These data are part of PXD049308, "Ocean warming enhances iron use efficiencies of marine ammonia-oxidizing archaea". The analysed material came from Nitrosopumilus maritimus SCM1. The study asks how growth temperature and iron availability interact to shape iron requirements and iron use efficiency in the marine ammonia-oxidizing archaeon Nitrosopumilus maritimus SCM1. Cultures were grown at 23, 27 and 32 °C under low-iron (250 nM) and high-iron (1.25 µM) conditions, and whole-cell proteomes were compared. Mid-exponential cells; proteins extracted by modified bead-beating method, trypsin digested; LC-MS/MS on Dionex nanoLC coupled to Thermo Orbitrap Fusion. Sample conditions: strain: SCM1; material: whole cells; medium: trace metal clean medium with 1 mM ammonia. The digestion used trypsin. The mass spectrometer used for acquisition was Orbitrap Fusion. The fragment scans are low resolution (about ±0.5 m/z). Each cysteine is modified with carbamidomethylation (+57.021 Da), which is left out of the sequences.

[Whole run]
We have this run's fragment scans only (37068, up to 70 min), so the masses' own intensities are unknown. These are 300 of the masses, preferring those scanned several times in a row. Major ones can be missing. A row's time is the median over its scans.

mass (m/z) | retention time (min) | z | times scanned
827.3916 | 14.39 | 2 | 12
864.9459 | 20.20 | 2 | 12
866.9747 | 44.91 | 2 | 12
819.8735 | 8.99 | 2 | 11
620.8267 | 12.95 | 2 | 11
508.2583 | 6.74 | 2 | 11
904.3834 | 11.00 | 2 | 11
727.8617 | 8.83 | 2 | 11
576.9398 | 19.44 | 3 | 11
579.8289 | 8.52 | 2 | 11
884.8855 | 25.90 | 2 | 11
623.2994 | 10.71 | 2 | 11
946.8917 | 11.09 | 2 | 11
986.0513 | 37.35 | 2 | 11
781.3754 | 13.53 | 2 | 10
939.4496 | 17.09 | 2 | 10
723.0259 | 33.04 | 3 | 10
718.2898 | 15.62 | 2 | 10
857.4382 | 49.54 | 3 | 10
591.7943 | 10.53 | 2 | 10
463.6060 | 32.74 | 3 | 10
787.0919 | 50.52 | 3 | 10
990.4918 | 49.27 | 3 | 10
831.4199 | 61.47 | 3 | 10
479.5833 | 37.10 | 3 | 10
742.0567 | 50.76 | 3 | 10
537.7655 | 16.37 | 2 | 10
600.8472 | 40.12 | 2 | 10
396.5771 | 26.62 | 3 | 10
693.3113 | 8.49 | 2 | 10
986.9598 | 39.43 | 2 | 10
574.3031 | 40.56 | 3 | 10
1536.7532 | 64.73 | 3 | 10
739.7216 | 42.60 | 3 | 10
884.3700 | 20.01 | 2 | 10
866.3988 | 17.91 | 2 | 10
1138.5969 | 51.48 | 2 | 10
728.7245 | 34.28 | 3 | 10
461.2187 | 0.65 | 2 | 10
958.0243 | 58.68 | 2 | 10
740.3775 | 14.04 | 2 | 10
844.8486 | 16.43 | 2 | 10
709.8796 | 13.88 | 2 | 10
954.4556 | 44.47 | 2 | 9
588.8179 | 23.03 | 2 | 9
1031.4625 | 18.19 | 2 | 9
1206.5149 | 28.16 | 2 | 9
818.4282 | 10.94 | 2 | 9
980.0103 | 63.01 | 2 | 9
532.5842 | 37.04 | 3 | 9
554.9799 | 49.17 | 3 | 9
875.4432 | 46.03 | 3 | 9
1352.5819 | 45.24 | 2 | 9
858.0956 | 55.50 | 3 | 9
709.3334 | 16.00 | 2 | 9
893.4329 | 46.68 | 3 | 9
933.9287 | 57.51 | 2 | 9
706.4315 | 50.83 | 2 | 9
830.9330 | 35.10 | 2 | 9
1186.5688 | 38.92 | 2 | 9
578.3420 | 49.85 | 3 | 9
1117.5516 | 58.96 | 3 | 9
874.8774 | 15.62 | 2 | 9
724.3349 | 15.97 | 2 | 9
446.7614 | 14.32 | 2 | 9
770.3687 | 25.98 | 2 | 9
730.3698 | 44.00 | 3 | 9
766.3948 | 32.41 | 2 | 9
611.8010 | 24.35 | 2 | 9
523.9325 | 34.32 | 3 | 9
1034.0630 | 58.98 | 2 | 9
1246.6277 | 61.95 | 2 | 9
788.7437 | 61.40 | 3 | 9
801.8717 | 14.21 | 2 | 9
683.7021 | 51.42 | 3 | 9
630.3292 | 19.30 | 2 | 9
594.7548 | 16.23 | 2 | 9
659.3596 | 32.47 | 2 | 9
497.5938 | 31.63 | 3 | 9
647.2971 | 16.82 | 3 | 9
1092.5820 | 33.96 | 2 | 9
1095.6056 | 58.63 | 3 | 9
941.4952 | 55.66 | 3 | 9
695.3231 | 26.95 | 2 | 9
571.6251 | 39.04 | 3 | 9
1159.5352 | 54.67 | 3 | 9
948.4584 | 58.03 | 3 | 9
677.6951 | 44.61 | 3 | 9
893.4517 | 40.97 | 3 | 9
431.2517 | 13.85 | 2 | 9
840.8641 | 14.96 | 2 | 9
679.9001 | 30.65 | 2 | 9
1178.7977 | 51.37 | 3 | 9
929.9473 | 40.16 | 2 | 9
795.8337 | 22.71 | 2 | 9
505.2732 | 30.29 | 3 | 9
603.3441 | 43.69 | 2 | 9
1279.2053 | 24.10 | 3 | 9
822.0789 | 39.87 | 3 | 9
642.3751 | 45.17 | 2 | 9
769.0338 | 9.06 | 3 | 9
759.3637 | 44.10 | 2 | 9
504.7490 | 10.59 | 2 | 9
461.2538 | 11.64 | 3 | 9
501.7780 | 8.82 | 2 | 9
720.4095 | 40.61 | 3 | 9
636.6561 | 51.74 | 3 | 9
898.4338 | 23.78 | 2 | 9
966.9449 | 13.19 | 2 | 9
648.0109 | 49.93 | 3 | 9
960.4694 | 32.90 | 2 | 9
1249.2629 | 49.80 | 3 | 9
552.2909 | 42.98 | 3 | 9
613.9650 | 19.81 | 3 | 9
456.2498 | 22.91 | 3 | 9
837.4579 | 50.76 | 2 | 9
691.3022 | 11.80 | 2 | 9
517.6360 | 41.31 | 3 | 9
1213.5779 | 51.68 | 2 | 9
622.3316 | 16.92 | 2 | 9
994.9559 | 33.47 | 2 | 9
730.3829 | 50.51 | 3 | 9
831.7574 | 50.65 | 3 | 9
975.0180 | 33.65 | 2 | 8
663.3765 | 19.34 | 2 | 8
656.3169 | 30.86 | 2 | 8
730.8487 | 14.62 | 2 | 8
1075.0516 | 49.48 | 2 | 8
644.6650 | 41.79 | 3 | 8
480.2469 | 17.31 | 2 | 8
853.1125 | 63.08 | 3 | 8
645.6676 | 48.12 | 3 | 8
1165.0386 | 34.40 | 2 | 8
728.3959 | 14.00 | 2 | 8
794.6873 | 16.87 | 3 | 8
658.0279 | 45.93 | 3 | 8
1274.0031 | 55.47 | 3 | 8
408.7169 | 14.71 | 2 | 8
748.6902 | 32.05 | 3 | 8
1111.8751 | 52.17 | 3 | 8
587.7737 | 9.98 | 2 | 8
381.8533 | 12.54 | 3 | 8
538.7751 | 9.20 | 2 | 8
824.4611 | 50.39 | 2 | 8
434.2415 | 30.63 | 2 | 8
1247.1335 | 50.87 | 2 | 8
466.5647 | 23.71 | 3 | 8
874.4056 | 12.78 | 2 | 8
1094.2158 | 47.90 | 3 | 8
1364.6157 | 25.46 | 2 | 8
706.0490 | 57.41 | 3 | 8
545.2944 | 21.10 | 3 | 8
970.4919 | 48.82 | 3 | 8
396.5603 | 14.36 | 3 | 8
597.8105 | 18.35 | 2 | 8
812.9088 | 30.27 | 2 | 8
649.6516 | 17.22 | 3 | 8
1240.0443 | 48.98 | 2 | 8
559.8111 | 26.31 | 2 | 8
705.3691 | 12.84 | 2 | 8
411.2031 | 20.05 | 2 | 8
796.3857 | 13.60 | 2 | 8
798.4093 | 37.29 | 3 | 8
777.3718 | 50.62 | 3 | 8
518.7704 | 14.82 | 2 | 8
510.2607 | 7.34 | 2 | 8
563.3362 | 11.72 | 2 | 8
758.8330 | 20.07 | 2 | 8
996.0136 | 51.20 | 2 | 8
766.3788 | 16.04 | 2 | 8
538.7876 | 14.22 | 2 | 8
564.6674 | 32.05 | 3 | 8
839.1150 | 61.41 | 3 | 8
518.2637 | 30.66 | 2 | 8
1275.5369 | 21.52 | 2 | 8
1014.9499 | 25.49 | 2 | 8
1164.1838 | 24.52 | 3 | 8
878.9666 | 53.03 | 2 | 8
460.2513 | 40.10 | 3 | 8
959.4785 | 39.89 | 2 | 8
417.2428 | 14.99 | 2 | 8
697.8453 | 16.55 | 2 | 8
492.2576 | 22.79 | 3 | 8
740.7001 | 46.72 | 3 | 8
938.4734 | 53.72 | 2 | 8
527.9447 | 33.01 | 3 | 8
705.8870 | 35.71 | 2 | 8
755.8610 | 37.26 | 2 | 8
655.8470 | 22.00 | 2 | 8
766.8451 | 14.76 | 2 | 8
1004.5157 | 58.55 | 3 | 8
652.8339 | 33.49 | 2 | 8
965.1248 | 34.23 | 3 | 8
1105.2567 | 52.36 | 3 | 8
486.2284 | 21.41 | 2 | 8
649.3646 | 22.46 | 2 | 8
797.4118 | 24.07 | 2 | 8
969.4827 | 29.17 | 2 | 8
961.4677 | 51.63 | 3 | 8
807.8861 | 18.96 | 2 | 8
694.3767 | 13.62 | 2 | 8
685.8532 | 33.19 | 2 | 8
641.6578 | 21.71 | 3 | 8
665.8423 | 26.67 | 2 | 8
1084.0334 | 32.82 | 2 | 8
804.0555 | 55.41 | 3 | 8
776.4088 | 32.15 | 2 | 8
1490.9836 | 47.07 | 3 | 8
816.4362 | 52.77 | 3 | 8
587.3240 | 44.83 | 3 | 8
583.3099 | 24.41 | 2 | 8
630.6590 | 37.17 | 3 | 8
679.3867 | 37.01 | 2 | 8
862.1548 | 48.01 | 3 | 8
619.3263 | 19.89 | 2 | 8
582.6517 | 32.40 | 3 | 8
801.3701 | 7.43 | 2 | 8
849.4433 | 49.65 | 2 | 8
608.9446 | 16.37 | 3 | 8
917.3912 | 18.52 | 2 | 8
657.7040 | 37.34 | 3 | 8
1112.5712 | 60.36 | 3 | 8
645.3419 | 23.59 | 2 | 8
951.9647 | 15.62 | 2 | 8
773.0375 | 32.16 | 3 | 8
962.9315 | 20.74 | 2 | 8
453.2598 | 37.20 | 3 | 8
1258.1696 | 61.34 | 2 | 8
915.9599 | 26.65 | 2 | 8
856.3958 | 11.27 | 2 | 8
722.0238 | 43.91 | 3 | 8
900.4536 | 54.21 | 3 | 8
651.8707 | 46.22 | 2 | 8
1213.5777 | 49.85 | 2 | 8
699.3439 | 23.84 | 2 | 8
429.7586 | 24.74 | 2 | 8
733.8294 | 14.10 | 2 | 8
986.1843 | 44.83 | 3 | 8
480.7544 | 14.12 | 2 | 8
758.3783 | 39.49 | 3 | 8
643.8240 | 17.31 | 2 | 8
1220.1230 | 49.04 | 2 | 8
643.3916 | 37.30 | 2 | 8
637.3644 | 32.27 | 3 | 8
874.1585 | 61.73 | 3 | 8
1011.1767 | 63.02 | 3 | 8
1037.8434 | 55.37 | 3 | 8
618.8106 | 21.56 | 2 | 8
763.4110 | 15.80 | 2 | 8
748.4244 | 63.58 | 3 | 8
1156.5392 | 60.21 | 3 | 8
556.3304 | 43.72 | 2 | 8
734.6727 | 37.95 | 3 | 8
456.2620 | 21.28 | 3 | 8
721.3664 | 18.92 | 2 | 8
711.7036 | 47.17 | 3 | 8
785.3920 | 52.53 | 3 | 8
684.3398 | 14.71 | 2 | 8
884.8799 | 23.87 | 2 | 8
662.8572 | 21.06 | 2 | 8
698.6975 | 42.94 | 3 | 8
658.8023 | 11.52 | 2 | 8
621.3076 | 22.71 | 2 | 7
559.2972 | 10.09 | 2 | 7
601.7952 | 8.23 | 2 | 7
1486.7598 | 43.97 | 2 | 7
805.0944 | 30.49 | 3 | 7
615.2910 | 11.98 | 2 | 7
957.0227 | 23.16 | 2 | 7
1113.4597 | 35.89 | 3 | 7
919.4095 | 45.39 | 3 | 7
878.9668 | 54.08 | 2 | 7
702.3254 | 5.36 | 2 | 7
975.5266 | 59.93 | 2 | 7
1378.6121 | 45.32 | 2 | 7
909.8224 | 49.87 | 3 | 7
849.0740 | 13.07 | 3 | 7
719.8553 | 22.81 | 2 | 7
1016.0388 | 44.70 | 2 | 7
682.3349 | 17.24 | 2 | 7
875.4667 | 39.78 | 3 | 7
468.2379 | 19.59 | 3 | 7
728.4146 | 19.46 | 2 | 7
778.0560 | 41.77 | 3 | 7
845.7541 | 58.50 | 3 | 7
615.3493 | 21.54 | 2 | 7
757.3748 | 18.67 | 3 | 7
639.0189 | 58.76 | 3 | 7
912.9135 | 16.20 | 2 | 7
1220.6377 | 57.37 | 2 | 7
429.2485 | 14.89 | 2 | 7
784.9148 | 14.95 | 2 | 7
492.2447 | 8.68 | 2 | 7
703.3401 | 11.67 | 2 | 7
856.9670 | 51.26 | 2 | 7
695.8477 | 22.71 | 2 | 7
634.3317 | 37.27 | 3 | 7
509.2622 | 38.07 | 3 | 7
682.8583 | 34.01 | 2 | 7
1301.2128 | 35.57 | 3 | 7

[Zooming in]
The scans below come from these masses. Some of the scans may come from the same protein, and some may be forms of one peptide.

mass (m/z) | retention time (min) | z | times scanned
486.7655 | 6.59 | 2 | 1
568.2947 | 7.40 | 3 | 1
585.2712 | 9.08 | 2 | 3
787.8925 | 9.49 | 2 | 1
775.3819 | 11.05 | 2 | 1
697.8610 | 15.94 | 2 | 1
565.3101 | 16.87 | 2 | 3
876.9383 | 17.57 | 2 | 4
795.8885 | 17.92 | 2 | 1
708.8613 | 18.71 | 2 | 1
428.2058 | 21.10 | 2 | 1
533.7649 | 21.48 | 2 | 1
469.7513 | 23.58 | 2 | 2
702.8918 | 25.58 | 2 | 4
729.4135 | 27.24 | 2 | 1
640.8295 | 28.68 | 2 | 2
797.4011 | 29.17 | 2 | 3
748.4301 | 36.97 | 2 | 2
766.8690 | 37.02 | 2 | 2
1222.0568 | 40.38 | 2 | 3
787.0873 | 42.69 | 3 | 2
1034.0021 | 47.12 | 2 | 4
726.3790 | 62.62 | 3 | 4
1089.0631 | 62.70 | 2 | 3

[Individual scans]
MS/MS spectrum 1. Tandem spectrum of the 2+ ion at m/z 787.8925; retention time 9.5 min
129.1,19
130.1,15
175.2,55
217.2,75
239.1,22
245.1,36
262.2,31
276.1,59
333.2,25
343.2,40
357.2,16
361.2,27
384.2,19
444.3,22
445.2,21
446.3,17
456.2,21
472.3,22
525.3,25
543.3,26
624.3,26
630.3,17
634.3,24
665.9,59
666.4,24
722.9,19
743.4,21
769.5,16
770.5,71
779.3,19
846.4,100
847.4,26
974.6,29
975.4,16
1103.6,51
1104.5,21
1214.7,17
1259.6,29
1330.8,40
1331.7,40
Best candidate: MIAGVEKPDSGEVDK
Conf.: 0.99
Fragment ions:
ion	m/z
y(8)	846.4
a(2)	217.2
y(13) 2+	665.9
y(10)	1103.6
y(13) isotope	1331.7
y(13)	1330.8
b(2)	245.1
y(2)	262.2
y(12)	1259.6
y(9)	974.6
y(3)	361.2
b(11) 2+ or y(10)-H2O 2+	543.3
y(8) isotope	847.4
y(6)	634.3
a(5)	444.3
b(5)	472.3
y(10) isotope	1104.5
y(1)-H2O	129.1
y(12) 2+	630.3
b(12)	1214.7
y(9) isotope	975.4

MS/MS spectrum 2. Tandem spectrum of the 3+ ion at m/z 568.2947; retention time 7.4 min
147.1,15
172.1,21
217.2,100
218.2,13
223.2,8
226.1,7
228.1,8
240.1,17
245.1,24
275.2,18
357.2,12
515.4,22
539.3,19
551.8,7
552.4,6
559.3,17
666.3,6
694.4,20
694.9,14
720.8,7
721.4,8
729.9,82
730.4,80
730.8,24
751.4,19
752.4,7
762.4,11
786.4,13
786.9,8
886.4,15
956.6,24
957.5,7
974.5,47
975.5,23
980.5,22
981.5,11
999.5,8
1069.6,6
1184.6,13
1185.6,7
Against scan 1, the neutral mass is about 128.09 Da heavier. Shared peaks include that scan's b(2). Moved by the same mass, divided by the ion's charge: scan 1's y(6) to 762.4 (y(7) here), y(8) to 974.5 (y(9) here), y(12) 2+ to 694.4 (y(13) 2+ here), y(13) 2+ to 729.9 (y(14) 2+ here).
Best candidate: MIAGVEKPDSGEVDKK
Conf.: 0.99
Fragment ions:
ion	m/z
a(2)	217.2
y(14) 2+	729.9
y(9)	974.5
b(2)	245.1
y(9) isotope	975.5
y(13) 2+	694.4
y(2)	275.2
y(1)	147.1
y(15) 2+	786.4
y(7)	762.4
y(14)-H2O 2+	720.8
y(10) 2+	551.8
y(12) 2+	666.3

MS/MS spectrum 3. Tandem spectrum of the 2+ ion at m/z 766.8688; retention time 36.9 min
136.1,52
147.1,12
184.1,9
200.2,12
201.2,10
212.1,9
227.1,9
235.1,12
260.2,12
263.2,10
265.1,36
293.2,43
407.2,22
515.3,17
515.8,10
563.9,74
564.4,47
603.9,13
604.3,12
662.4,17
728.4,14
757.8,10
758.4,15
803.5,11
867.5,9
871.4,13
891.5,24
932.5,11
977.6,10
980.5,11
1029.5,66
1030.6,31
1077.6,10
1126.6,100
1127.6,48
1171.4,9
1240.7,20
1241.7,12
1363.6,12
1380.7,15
Best candidate: YENPPEWDEILK
Conf.: 0.99
Fragment ions:
ion	m/z
y(9)	1126.6
y(9) 2+	563.9
y(8)	1029.5
y(9) isotope	1127.6
b(2)	293.2
a(2)	265.1
y(8) isotope	1030.6
b(3)	407.2
y(10)	1240.7
y(8) 2+	515.3
y(1)	147.1
y(10) isotope	1241.7
y(2)	260.2
y(7)	932.5
y(6)	803.5
precursor-H2O 2+	757.8

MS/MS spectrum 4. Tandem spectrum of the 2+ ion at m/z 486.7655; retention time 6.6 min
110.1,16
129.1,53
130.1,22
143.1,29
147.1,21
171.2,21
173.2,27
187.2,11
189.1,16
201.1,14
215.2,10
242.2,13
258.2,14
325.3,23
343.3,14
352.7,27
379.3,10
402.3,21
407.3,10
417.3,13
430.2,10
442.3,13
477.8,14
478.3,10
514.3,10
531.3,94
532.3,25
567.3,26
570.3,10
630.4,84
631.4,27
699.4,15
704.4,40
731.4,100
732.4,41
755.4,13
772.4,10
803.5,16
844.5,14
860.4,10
Best candidate: AGLTVNNGAR
Conf.: 0.99
Fragment ions:
ion	m/z
y(7)	731.4
y(5)	531.3
y(6)	630.4
b(2)	129.1
y(7) isotope	732.4
y(6) isotope	631.4
y(5) isotope	532.3
b(4)-H2O	325.3
a(8)	699.4
b(4)	343.3
precursor-H2O 2+	477.8
y(8)	844.5
b(5)	442.3
y(4)	417.3
b(3)	242.2
y(5)-NH3	514.3

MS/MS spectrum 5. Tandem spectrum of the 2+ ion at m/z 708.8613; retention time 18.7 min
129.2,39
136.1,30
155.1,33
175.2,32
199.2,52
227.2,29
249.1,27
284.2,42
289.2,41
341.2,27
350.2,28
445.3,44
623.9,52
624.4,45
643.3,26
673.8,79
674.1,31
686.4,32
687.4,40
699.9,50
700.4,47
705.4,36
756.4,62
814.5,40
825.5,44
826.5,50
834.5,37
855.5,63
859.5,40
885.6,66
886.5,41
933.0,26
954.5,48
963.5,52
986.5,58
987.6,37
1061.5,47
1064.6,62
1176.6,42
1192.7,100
Best candidate: EGYIVVHSDLER
Conf.: 0.99
Fragment ions:
ion	m/z
b(8)	885.6
y(7)	855.5
y(6)	756.4
precursor-H2O 2+	699.9
y(8)	954.5
b(4)-H2O	445.3
b(8) isotope	886.5
y(1)	175.2
immonium Y	136.1
b(3)	350.2
b(6)-H2O	643.3

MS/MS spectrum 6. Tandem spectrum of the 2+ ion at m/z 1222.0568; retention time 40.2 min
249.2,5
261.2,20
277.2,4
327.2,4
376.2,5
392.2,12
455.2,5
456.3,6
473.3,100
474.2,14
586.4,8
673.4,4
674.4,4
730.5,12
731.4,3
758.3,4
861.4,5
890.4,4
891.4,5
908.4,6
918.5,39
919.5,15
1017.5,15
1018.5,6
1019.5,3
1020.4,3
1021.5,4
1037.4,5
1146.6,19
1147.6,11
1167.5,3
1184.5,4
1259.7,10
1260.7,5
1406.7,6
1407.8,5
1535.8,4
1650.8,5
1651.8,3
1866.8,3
Best candidate: LYDANSEDEFIEVGMGSIPDNK
Conf.: 0.99
Fragment ions:
ion	m/z
y(4)	473.3
y(9)	918.5
y(2)	261.2
y(11)	1146.6
y(9) isotope	919.5
y(10)	1017.5
y(4) isotope	474.2
y(7)	730.5
b(3)	392.2
y(11) isotope	1147.6
y(12)	1259.7
y(5)	586.4
y(4)-NH3	456.3
y(13)	1406.7
y(10) isotope	1018.5
b(8)	908.4
a(2)	249.2
y(12) isotope	1260.7
y(13) isotope	1407.8
y(4)-H2O	455.2
y(8)	861.4
y(3)	376.2
y(15)	1650.8
b(9)	1037.4
b(8)-NH3	891.4
b(2)	277.2
b(10)	1184.5
b(8)-H2O	890.4
y(6)	673.4
y(14)	1535.8
y(15) isotope	1651.8
y(17)	1866.8
y(7) isotope	731.4
b(10)-NH3	1167.5

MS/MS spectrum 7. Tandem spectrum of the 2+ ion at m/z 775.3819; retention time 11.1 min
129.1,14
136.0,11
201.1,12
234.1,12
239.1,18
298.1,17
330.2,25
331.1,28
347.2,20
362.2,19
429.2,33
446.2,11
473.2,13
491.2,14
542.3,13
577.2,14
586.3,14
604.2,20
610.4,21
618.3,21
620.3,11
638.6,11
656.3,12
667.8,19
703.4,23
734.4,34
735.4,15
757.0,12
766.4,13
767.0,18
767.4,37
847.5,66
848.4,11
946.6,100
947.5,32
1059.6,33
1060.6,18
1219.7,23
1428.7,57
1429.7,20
Best candidate: SGADCIVLNEESKK
Conf.: 0.99
Fragment ions:
ion	m/z
y(8)	946.6
y(7)	847.5
y(6)	734.4
y(9)	1059.6
y(8) isotope	947.5
b(4)	331.1
y(10)	1219.7
b(7)	703.4
y(10) 2+	610.4
b(6)	604.2
y(11) 2+	667.8
y(3)	362.2
y(9) isotope	1060.6
y(6) isotope	735.4
y(1)-H2O	129.1
b(6)-H2O	586.3
b(5)	491.2
b(5)-H2O	473.2
precursor-H2O 2+	766.4
y(5)	620.3
y(7) isotope	848.4

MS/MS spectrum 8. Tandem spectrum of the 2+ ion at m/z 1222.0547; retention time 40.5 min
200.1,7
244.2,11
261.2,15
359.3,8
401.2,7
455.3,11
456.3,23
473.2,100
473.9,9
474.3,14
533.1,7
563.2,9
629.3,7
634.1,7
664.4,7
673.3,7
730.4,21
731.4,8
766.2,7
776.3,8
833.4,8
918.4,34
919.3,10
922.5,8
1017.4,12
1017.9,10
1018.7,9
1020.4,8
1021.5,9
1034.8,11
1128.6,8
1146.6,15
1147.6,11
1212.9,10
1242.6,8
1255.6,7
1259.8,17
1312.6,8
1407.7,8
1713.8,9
The same precursor as scan 6 and at about the same time. The peaks in common include that scan's y(2), y(4), y(6), y(7), y(9), y(10), y(11) and y(12).
Best candidate: LYDANSEDEFIEVGMGSIPDNK
Conf.: 0.90
Fragment ions:
ion	m/z
y(4)	473.2
y(9)	918.4
y(4)-NH3	456.3
y(7)	730.4
y(12)	1259.8
y(11)	1146.6
y(2)	261.2
y(10)	1017.4
y(2)-NH3	244.2
y(4)-H2O	455.3
y(11) isotope	1147.6
precursor-H2O 2+	1212.9
y(9) isotope	919.3
b(15)	1713.8
y(3)-NH3	359.3
y(12)-NH3	1242.6
y(7) isotope	731.4
b(7)-NH3	776.3
y(11)-H2O	1128.6
b(9)-NH3	1020.4
y(6)	673.3
b(6)	664.4

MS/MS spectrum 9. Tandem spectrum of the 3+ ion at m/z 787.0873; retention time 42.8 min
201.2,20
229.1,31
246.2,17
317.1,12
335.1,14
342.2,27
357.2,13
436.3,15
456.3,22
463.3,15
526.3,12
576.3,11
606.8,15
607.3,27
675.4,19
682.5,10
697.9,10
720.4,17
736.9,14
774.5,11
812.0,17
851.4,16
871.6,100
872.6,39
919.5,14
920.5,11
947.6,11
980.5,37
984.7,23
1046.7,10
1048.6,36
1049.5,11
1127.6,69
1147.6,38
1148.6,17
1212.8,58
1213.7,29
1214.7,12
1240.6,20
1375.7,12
Best candidate: IKDEYAQAEVPMLPVVIGMQK
Conf.: 0.98
Fragment ions:
ion	m/z
y(8)	871.6
y(11)	1212.8
y(8) isotope	872.6
b(10)	1147.6
b(9)	1048.6
y(11) isotope	1213.7
y(11) 2+	607.3
y(9)	984.7
y(6)	675.4
b(6)	720.4
b(10) isotope	1148.6
y(4)	463.3
y(8) 2+	436.3
b(8)	919.5
b(3)	357.2
b(12)	1375.7
y(7)	774.5
b(9) isotope	1049.5
y(5)	576.3

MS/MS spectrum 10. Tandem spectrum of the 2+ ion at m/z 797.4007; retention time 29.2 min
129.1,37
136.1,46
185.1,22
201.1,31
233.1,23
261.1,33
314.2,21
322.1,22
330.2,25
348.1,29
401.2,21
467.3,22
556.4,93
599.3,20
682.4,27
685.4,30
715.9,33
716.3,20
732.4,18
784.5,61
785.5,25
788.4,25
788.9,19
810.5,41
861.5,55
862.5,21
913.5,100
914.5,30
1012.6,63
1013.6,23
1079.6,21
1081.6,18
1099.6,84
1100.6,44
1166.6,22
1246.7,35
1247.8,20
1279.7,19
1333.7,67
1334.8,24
Best candidate: YPSFSVEVEPGQVR
Conf.: 0.99
Fragment ions:
ion	m/z
y(8)	913.5
y(5)	556.4
y(10)	1099.6
y(12)	1333.7
y(9)	1012.6
y(7)	784.5
y(10) isotope	1100.6
b(7)	810.5
y(11)	1246.7
y(13) 2+	715.9
b(2)	261.1
y(6)	685.4
y(8) isotope	914.5
b(3)	348.1
y(7) isotope	785.5
precursor-H2O 2+	788.4
b(3)-H2O	330.2
y(12) isotope	1334.8
a(2)	233.1
y(9) isotope	1013.6
a(4)	467.3
y(11) isotope	1247.8
y(10)-H2O	1081.6

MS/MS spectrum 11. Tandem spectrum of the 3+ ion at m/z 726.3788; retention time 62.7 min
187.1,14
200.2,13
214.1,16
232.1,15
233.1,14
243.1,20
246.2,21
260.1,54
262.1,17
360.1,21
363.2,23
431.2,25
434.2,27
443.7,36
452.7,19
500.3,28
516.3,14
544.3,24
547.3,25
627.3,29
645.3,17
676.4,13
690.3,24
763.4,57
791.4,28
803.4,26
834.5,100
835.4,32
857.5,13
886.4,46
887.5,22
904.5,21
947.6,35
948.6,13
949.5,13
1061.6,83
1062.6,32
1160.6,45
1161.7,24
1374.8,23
Best candidate: VCPFDAITIVNLASELATDK
Conf.: 0.99
Fragment ions:
ion	m/z
y(8)	834.5
y(10)	1061.6
y(7)	763.4
b(2)	260.1
b(8)-H2O	886.4
y(11)	1160.6
y(9)	947.6
y(10) isotope	1062.6
y(8) isotope	835.4
y(4)	434.2
b(7)	803.4
y(5)	547.3
b(6)	690.3
y(11) isotope	1161.7
y(13)	1374.8
y(3)	363.2
b(8)-H2O isotope	887.5
b(8)	904.5
b(2)-NH3	243.1
b(8) 2+	452.7
y(2)	262.1
a(2)	232.1
b(18)-H2O 2+	949.5
y(6)	676.4
y(9) isotope	948.6

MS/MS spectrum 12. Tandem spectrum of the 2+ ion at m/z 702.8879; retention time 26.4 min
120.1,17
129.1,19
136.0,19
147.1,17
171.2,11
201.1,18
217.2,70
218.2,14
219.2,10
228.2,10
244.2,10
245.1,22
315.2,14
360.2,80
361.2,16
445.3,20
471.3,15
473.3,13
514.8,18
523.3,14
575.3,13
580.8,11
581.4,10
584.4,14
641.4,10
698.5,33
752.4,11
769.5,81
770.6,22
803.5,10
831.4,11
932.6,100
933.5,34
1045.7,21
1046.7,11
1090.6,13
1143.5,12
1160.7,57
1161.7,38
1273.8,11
Best candidate: MLDLYANIRPAK
Conf.: 0.99
Fragment ions:
ion	m/z
y(8)	932.6
y(7)	769.5
b(3)	360.2
a(2)	217.2
y(10)	1160.7
y(10) isotope	1161.7
y(8) isotope	933.5
y(6)	698.5
b(2)	245.1
y(7) isotope	770.6
y(9)	1045.7
a(4)	445.3
y(1)-H2O	129.1
immonium Y	136.0
y(2)-NH3	201.1
y(1)	147.1
b(3) isotope	361.2
y(4)	471.3
y(3)	315.2
y(9) 2+	523.3
y(2)	218.2
y(5)	584.4
b(9)	1090.6
b(4)	473.3
y(9) isotope	1046.7
y(7)-NH3	752.4
y(11)	1273.8
y(10) 2+	580.8

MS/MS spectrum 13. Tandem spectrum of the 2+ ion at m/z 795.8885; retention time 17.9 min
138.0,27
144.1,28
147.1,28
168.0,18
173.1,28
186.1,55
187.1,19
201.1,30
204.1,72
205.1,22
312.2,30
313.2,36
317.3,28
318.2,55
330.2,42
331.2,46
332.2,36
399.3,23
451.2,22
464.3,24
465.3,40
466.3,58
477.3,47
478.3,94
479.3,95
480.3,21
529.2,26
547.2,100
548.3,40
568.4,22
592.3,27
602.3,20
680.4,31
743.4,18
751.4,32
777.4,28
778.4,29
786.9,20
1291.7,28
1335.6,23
Best candidate: M(+15.99)IAGVEKPDSGEVDK
Conf.: 0.90
Fragment ions:
ion	m/z
y(5)	547.2
b(9) 2+	479.3
y(5) isotope	548.3
y(1)	147.1
y(5)-H2O	529.2
y(11) 2+	602.3
precursor-H2O 2+	786.9

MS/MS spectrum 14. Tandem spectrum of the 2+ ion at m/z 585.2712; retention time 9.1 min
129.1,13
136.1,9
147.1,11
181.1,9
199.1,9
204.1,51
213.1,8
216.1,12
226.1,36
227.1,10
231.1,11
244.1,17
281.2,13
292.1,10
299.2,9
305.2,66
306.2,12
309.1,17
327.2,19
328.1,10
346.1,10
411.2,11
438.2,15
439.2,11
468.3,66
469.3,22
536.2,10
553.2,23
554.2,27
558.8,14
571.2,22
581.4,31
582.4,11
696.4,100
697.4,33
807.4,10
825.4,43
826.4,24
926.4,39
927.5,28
Best candidate: ENTEDLYTGK
Conf.: 0.99
Fragment ions:
ion	m/z
y(6)	696.4
y(3)	305.2
y(4)	468.3
y(2)	204.1
y(7)	825.4
y(8)	926.4
b(2)-H2O	226.1
y(6) isotope	697.4
y(5)	581.4
y(8) isotope	927.5
y(7) isotope	826.4
y(4) isotope	469.3
b(5)-H2O	571.2
b(3)-H2O	327.2
b(2)	244.1
y(1)-H2O	129.1
a(2)	216.1
y(5) isotope	582.4
y(1)	147.1
y(7)-H2O	807.4
immonium Y	136.1

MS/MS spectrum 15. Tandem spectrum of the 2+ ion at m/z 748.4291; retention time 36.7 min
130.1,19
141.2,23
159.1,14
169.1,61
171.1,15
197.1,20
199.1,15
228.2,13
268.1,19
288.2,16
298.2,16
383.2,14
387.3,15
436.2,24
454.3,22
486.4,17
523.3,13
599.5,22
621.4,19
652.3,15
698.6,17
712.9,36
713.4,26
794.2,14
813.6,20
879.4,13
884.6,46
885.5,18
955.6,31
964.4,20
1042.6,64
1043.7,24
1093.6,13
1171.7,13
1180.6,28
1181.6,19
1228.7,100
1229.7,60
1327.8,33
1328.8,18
Best candidate: APVGESAADVIVVLR
Conf.: 0.99
Fragment ions:
ion	m/z
y(12)	1228.7
y(10)	1042.6
b(2)	169.1
y(12) isotope	1229.7
y(8)	884.6
y(14) 2+	712.9
y(13)	1327.8
y(9)	955.6
b(5)-H2O	436.2
y(10) isotope	1043.7
a(2)	141.2
y(5)	599.5
b(5)	454.3
y(7)	813.6
b(3)	268.1
y(13) isotope	1328.8
y(8) isotope	885.5
y(4)	486.4
y(6)	698.6
y(2)	288.2
y(3)	387.3
b(6)-H2O	523.3
y(11)	1171.7
b(10)-H2O	879.4

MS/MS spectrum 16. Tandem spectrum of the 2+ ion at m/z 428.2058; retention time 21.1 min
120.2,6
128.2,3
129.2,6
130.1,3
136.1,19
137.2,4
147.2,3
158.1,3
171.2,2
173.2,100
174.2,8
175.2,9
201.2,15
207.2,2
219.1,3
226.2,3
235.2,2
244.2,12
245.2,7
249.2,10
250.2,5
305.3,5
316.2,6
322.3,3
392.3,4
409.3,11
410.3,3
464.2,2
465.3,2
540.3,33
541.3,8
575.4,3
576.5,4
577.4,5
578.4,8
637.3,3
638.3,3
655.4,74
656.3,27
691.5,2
Best candidate: SLDMSFR
Conf.: 0.99
Fragment ions:
ion	m/z
a(2)	173.2
y(5)	655.4
y(4)	540.3
y(5) isotope	656.3
b(2)	201.2
y(3)	409.3
y(1)	175.2
y(4) isotope	541.3
b(3)	316.2
immonium F	120.2
y(2)-NH3	305.3
y(3)-NH3	392.3
y(5)-NH3	638.3
y(5)-H2O	637.3
y(1)-NH3	158.1
y(2)	322.3
y(3) isotope	410.3

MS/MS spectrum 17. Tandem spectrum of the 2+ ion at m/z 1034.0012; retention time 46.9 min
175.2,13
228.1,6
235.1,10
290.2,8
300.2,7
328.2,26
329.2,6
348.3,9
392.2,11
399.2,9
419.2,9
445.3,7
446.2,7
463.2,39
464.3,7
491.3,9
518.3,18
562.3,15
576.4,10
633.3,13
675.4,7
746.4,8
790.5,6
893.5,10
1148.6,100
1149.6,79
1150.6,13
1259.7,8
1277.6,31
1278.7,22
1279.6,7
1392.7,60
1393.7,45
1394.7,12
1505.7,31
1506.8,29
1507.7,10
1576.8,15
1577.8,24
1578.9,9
Best candidate: VDLYALDEPSAFLDVEDR
Conf.: 0.99
Fragment ions:
ion	m/z
y(10)	1148.6
y(10) isotope	1149.6
y(12)	1392.7
y(12) isotope	1393.7
a(4)	463.2
y(13)	1505.7
y(11)	1277.6
y(13) isotope	1506.8
b(3)	328.2
y(11) isotope	1278.7
y(4)	518.3
b(5)	562.3
y(14)	1576.8
y(5)	633.3
y(1)	175.2
y(7)	893.5
y(3)	419.2
b(4)	491.3
y(11)-H2O	1259.7
y(6)	746.4
y(2)	290.2
a(3)	300.2
b(6)	675.4
b(7)	790.5

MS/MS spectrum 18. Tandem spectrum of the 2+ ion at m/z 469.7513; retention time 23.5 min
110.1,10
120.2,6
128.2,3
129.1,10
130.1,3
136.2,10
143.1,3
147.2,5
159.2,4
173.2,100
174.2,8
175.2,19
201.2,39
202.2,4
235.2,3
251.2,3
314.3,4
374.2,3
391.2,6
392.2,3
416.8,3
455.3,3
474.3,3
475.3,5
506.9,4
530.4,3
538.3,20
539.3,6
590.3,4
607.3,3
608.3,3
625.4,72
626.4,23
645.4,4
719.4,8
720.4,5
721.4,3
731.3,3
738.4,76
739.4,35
Best candidate: SIISFTDR
Conf.: 0.99
Fragment ions:
ion	m/z
a(2)	173.2
y(6)	738.4
y(5)	625.4
b(2)	201.2
y(6) isotope	739.4
y(5) isotope	626.4
y(4)	538.3
y(1)	175.2
y(4) isotope	539.3
y(3)	391.2
immonium F	120.2
b(3)	314.3
y(5)-NH3	608.3
y(3)-NH3	374.2
y(5)-H2O	607.3
b(5)-H2O	530.4

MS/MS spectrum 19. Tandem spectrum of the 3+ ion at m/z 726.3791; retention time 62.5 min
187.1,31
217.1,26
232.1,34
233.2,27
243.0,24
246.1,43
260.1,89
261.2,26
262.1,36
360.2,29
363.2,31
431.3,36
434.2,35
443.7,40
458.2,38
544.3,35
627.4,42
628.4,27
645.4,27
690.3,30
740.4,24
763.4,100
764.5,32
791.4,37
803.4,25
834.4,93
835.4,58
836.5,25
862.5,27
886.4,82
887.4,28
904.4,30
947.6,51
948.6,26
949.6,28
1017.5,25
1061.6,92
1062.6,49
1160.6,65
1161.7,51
The same precursor as scan 11 and at about the same time. Shared peaks include scan 11's y(2), y(3), y(4), y(7), y(8), y(9), y(10) and y(11).
Best candidate: VCPFDAITIVNLASELATDK
Conf.: 0.99
Fragment ions:
ion	m/z
y(7)	763.4
y(8)	834.4
y(10)	1061.6
b(2)	260.1
b(8)-H2O	886.4
y(11)	1160.6
y(8) isotope	835.4
y(9)	947.6
y(11) isotope	1161.7
y(10) isotope	1062.6
y(2)	262.1
y(4)	434.2
a(2)	232.1
y(7) isotope	764.5
y(3)	363.2
b(8)	904.4
b(6)	690.3
b(8)-H2O isotope	887.4
b(18)-H2O 2+	949.6
y(9) isotope	948.6
b(7)	803.4
b(9)	1017.5

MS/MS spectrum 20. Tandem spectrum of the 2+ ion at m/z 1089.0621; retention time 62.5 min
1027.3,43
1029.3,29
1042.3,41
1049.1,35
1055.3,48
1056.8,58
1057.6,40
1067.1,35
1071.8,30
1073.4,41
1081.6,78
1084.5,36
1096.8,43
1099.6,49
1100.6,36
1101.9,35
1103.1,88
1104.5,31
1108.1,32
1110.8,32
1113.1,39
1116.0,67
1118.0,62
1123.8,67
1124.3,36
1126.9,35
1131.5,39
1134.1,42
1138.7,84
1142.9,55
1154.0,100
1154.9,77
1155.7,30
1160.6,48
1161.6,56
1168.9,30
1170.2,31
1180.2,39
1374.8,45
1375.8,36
Best candidate: VCPFDAITIVNLASELATDK
Conf.: 0.60
Fragment ions:
ion	m/z
y(11)	1160.6
y(13)	1374.8
y(13) isotope	1375.8

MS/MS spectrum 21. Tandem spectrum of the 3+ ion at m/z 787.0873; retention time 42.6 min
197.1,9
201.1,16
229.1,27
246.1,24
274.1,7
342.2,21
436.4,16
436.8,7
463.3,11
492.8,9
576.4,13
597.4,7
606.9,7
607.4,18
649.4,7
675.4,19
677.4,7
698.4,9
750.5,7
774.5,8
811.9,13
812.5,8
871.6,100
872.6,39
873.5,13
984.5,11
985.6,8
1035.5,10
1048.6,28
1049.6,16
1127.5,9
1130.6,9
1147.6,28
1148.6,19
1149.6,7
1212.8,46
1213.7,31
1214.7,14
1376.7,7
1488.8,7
Same precursor as scan 9 and at about the same time. Recurring here: that scan's y(5), y(6), y(7), y(8), y(8) 2+, y(9), y(11) and y(11) 2+.
Best candidate: IKDEYAQAEVPMLPVVIGMQK
Conf.: 0.90
Fragment ions:
ion	m/z
y(8)	871.6
y(11)	1212.8
y(8) isotope	872.6
y(11) isotope	1213.7
b(9)	1048.6
b(10)	1147.6
b(10) isotope	1148.6
y(6)	675.4
y(8) 2+	436.4
b(9) isotope	1049.6
y(5)	576.4
y(9)	984.5
y(4)	463.3
y(9) 2+	492.8
b(10)-NH3	1130.6
y(9) isotope	985.6
y(7)	774.5
b(13)	1488.8
y(11) 2+	606.9
b(5)	649.4

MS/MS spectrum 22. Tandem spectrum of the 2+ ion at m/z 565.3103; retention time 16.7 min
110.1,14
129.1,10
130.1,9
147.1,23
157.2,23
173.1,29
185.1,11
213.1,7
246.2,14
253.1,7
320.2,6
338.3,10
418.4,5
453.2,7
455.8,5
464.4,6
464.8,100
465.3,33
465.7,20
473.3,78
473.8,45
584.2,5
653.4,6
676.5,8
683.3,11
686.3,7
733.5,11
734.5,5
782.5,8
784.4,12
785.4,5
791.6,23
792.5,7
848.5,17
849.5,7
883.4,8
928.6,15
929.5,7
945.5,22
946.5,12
Best candidate: ALPDDTVSAIK
Conf.: 0.95
Fragment ions:
ion	m/z
y(9) 2+	473.3
y(1)	147.1
a(2)	157.2
y(9)	945.5
y(8)	848.5
y(9) isotope	946.5
b(2)	185.1
y(7)	733.5
y(1)-H2O	129.1
y(8) isotope	849.5
y(9)-H2O 2+	464.4
y(7) isotope	734.5
y(4)	418.4

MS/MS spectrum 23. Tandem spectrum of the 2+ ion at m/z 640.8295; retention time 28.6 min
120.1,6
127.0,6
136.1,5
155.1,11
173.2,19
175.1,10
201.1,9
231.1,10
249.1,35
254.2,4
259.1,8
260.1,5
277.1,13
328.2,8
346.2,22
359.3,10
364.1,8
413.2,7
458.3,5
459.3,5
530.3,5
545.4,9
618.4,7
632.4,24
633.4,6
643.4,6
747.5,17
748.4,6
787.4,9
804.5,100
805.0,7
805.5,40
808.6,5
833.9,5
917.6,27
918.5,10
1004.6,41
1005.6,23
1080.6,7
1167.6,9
Best candidate: EFSLGDSSVALR
Conf.: 0.99
Fragment ions:
ion	m/z
y(8)	804.5
y(10)	1004.6
a(2)	249.1
y(9)	917.6
y(6)	632.4
y(10) isotope	1005.6
b(3)-H2O	346.2
y(7)	747.5
b(2)	277.1
y(9) isotope	918.5
y(1)	175.1
y(3)	359.3
y(5)	545.4
y(8)-NH3	787.4
b(2)-H2O	259.1
b(3)	364.1
y(6) isotope	633.4
y(7) isotope	748.4
immonium F	120.1
b(4)-H2O	459.3
y(4)	458.3

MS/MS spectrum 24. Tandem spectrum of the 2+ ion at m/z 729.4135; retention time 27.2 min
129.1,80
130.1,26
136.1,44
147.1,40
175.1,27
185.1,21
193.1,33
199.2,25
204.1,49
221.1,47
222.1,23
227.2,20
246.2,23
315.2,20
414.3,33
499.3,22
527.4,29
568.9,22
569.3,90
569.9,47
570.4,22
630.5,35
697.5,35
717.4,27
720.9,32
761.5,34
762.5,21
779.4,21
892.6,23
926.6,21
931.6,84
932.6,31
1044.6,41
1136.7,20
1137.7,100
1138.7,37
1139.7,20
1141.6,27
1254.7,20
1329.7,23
Best candidate: KGEVLGIMGANALGK
Conf.: 0.99
Fragment ions:
ion	m/z
y(10)	931.6
y(1)-H2O	129.1
y(2)	204.1
y(11)	1044.6
y(1)	147.1
y(7)	630.5
b(7)	697.5
y(8)	761.5
b(4)	414.3
precursor-H2O 2+	720.9
y(10) isotope	932.6
b(5)	527.4
b(12)	1141.6
y(14)	1329.7
a(5)	499.3
y(8) isotope	762.5
b(3)	315.2
b(13)	1254.7

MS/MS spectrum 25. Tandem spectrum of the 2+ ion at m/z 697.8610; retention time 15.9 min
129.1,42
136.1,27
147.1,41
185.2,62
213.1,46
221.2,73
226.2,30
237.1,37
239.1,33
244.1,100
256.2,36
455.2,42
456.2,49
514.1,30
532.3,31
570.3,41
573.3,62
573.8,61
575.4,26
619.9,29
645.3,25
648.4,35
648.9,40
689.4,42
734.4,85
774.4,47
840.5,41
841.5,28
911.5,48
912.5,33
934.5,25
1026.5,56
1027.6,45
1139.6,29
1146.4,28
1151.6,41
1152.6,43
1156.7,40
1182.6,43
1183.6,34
Best candidate: VGVLDHELCQPK
Conf.: 0.99
Fragment ions:
ion	m/z
y(2)	244.1
y(8)	1026.5
y(7) 2+	456.2
y(7)	911.5
y(6)	774.4
y(8) isotope	1027.6
a(2)	129.1
b(10)	1151.6
y(1)	147.1
y(9) 2+	570.3
b(3)	256.2
y(11) 2+	648.4
y(7) isotope	912.5
y(4)	532.3
y(8) 2+	514.1
y(2)-H2O	226.2
y(9)	1139.6
y(10) 2+	619.9
y(5)	645.3

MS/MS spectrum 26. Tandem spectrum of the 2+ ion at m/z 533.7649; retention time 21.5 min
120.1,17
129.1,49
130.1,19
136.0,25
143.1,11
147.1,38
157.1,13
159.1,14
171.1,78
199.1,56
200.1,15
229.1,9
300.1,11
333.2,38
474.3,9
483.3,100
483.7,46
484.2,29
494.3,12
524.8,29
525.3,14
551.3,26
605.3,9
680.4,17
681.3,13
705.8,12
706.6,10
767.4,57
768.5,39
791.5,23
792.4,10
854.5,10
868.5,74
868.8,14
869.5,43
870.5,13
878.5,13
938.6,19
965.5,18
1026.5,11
Best candidate: TPTSEFAWK
Conf.: 0.99
Fragment ions:
ion	m/z
y(8) 2+	483.3
a(2)	171.1
y(7)	868.5
y(6)	767.4
b(2)	199.1
y(1)-H2O	129.1
y(1)	147.1
y(2)	333.2
precursor-H2O 2+	524.8
y(4)	551.3
y(8)	965.5
immonium F	120.1
y(5)	680.4
immonium W	159.1
b(3)	300.1
y(8)-H2O 2+	474.3

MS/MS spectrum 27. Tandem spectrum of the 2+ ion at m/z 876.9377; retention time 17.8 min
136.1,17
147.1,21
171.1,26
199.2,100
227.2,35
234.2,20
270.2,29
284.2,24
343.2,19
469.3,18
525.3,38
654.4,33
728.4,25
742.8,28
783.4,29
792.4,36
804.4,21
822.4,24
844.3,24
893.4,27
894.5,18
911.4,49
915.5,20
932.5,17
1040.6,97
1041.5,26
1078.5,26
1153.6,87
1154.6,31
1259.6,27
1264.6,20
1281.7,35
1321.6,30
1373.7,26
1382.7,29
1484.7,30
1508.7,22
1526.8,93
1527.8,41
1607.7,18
Best candidate: IIGSTQLEQEEYQSK
Conf.: 0.99
Fragment ions:
ion	m/z
a(2)	199.2
y(8)	1040.6
y(13)	1526.8
y(9)	1153.6
y(7)	911.4
y(13) isotope	1527.8
y(4)	525.3
b(2)	227.2
y(10)	1281.7
y(5)	654.4
y(9) isotope	1154.6
y(6)	783.4
y(11)	1382.7
y(7)-H2O	893.4
y(8) isotope	1041.5
b(12)-H2O	1373.7
b(3)	284.2
y(13)-H2O	1508.7
y(1)	147.1
y(2)	234.2
y(10)-NH3	1264.6
a(4)	343.2
immonium Y	136.1

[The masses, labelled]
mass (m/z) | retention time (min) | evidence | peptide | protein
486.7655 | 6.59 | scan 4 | AGLTVNNGAR | Uncharacterized protein (A9A542)
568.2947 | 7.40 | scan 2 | MIAGVEKPDSGEVDKK | ABC transporter related (A9A407)
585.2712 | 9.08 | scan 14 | ENTEDLYTGK | Isopropylmalate/isohomocitrate dehydrogenase (A9A4I7)
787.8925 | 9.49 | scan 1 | MIAGVEKPDSGEVDK | ABC transporter related (A9A407)
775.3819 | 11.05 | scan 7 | SGADCIVLNEESKK | ABC transporter related (A9A407)
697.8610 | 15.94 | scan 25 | VGVLDHELCQPK | ABC transporter related (A9A407)
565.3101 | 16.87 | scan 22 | ALPDDTVSAIK | Isopropylmalate/isohomocitrate dehydrogenase (A9A4I7)
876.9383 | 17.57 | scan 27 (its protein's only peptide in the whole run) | IIGSTQLEQEEYQSK | Uncharacterized protein (A9A378) (rests on one peptide)
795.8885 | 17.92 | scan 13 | M(+15.99)IAGVEKPDSGEVDK | ABC transporter related (A9A407)
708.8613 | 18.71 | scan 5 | EGYIVVHSDLER | Uncharacterized protein (A9A542)
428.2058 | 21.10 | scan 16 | SLDMSFR | ABC transporter related (A9A407)
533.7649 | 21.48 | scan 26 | TPTSEFAWK | ctaB
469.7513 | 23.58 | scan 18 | SIISFTDR | Uncharacterized protein (A9A542)
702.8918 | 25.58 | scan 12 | MLDLYANIRPAK | Isopropylmalate/isohomocitrate dehydrogenase (A9A4I7)
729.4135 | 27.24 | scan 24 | KGEVLGIMGANALGK | ABC transporter related (A9A407)
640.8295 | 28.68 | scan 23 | EFSLGDSSVALR | Isopropylmalate/isohomocitrate dehydrogenase (A9A4I7)
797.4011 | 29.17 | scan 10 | YPSFSVEVEPGQVR | ABC transporter related (A9A407)
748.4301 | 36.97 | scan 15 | APVGESAADVIVVLR | Isopropylmalate/isohomocitrate dehydrogenase (A9A4I7)
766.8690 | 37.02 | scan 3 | YENPPEWDEILK | ABC transporter related (A9A407)
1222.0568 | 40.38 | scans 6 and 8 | LYDANSEDEFIEVGMGSIPDNK | Uncharacterized protein (A9A542)
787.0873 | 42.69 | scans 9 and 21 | IKDEYAQAEVPMLPVVIGMQK | ctaB
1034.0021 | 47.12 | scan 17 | VDLYALDEPSAFLDVEDR | ABC transporter related (A9A407)
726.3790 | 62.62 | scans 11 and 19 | VCPFDAITIVNLASELATDK | ABC transporter related (A9A407)
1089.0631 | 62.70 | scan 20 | VCPFDAITIVNLASELATDK (uncertain) | ABC transporter related (A9A407), if the peptide is right

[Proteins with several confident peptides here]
- Scans 1, 2, 3, 7, 10, 11, 13, 16, 17, 19, 24 and 25: 10 peptides of ABC transporter related (Nmar_0295, A9A407). These scans cover residues 5-16, 31-44, 61-80, 131-142, 354-382, 388-403, 477-494 and 558-564 of its 595 residues. Scan 20 may belong here too.
- Scans 4, 5, 6, 8 and 18: 4 peptides of Uncharacterized protein (Nmar_0051, A9A542). These scans cover residues 80-101, 111-122 and 130-147 of its 221 residues.
- Scans 9, 21 and 26: 2 peptides of Protoheme IX farnesyltransferase (ctaB, A9A5W6). These scans cover residues 183-203 and 254-262 of its 289 residues.
- Scans 12, 14, 15, 22 and 23: 5 peptides of Isopropylmalate/isohomocitrate dehydrogenase (Nmar_1069, A9A4I7). These scans cover residues 53-63, 71-85, 87-98 and 117-138 of its 337 residues.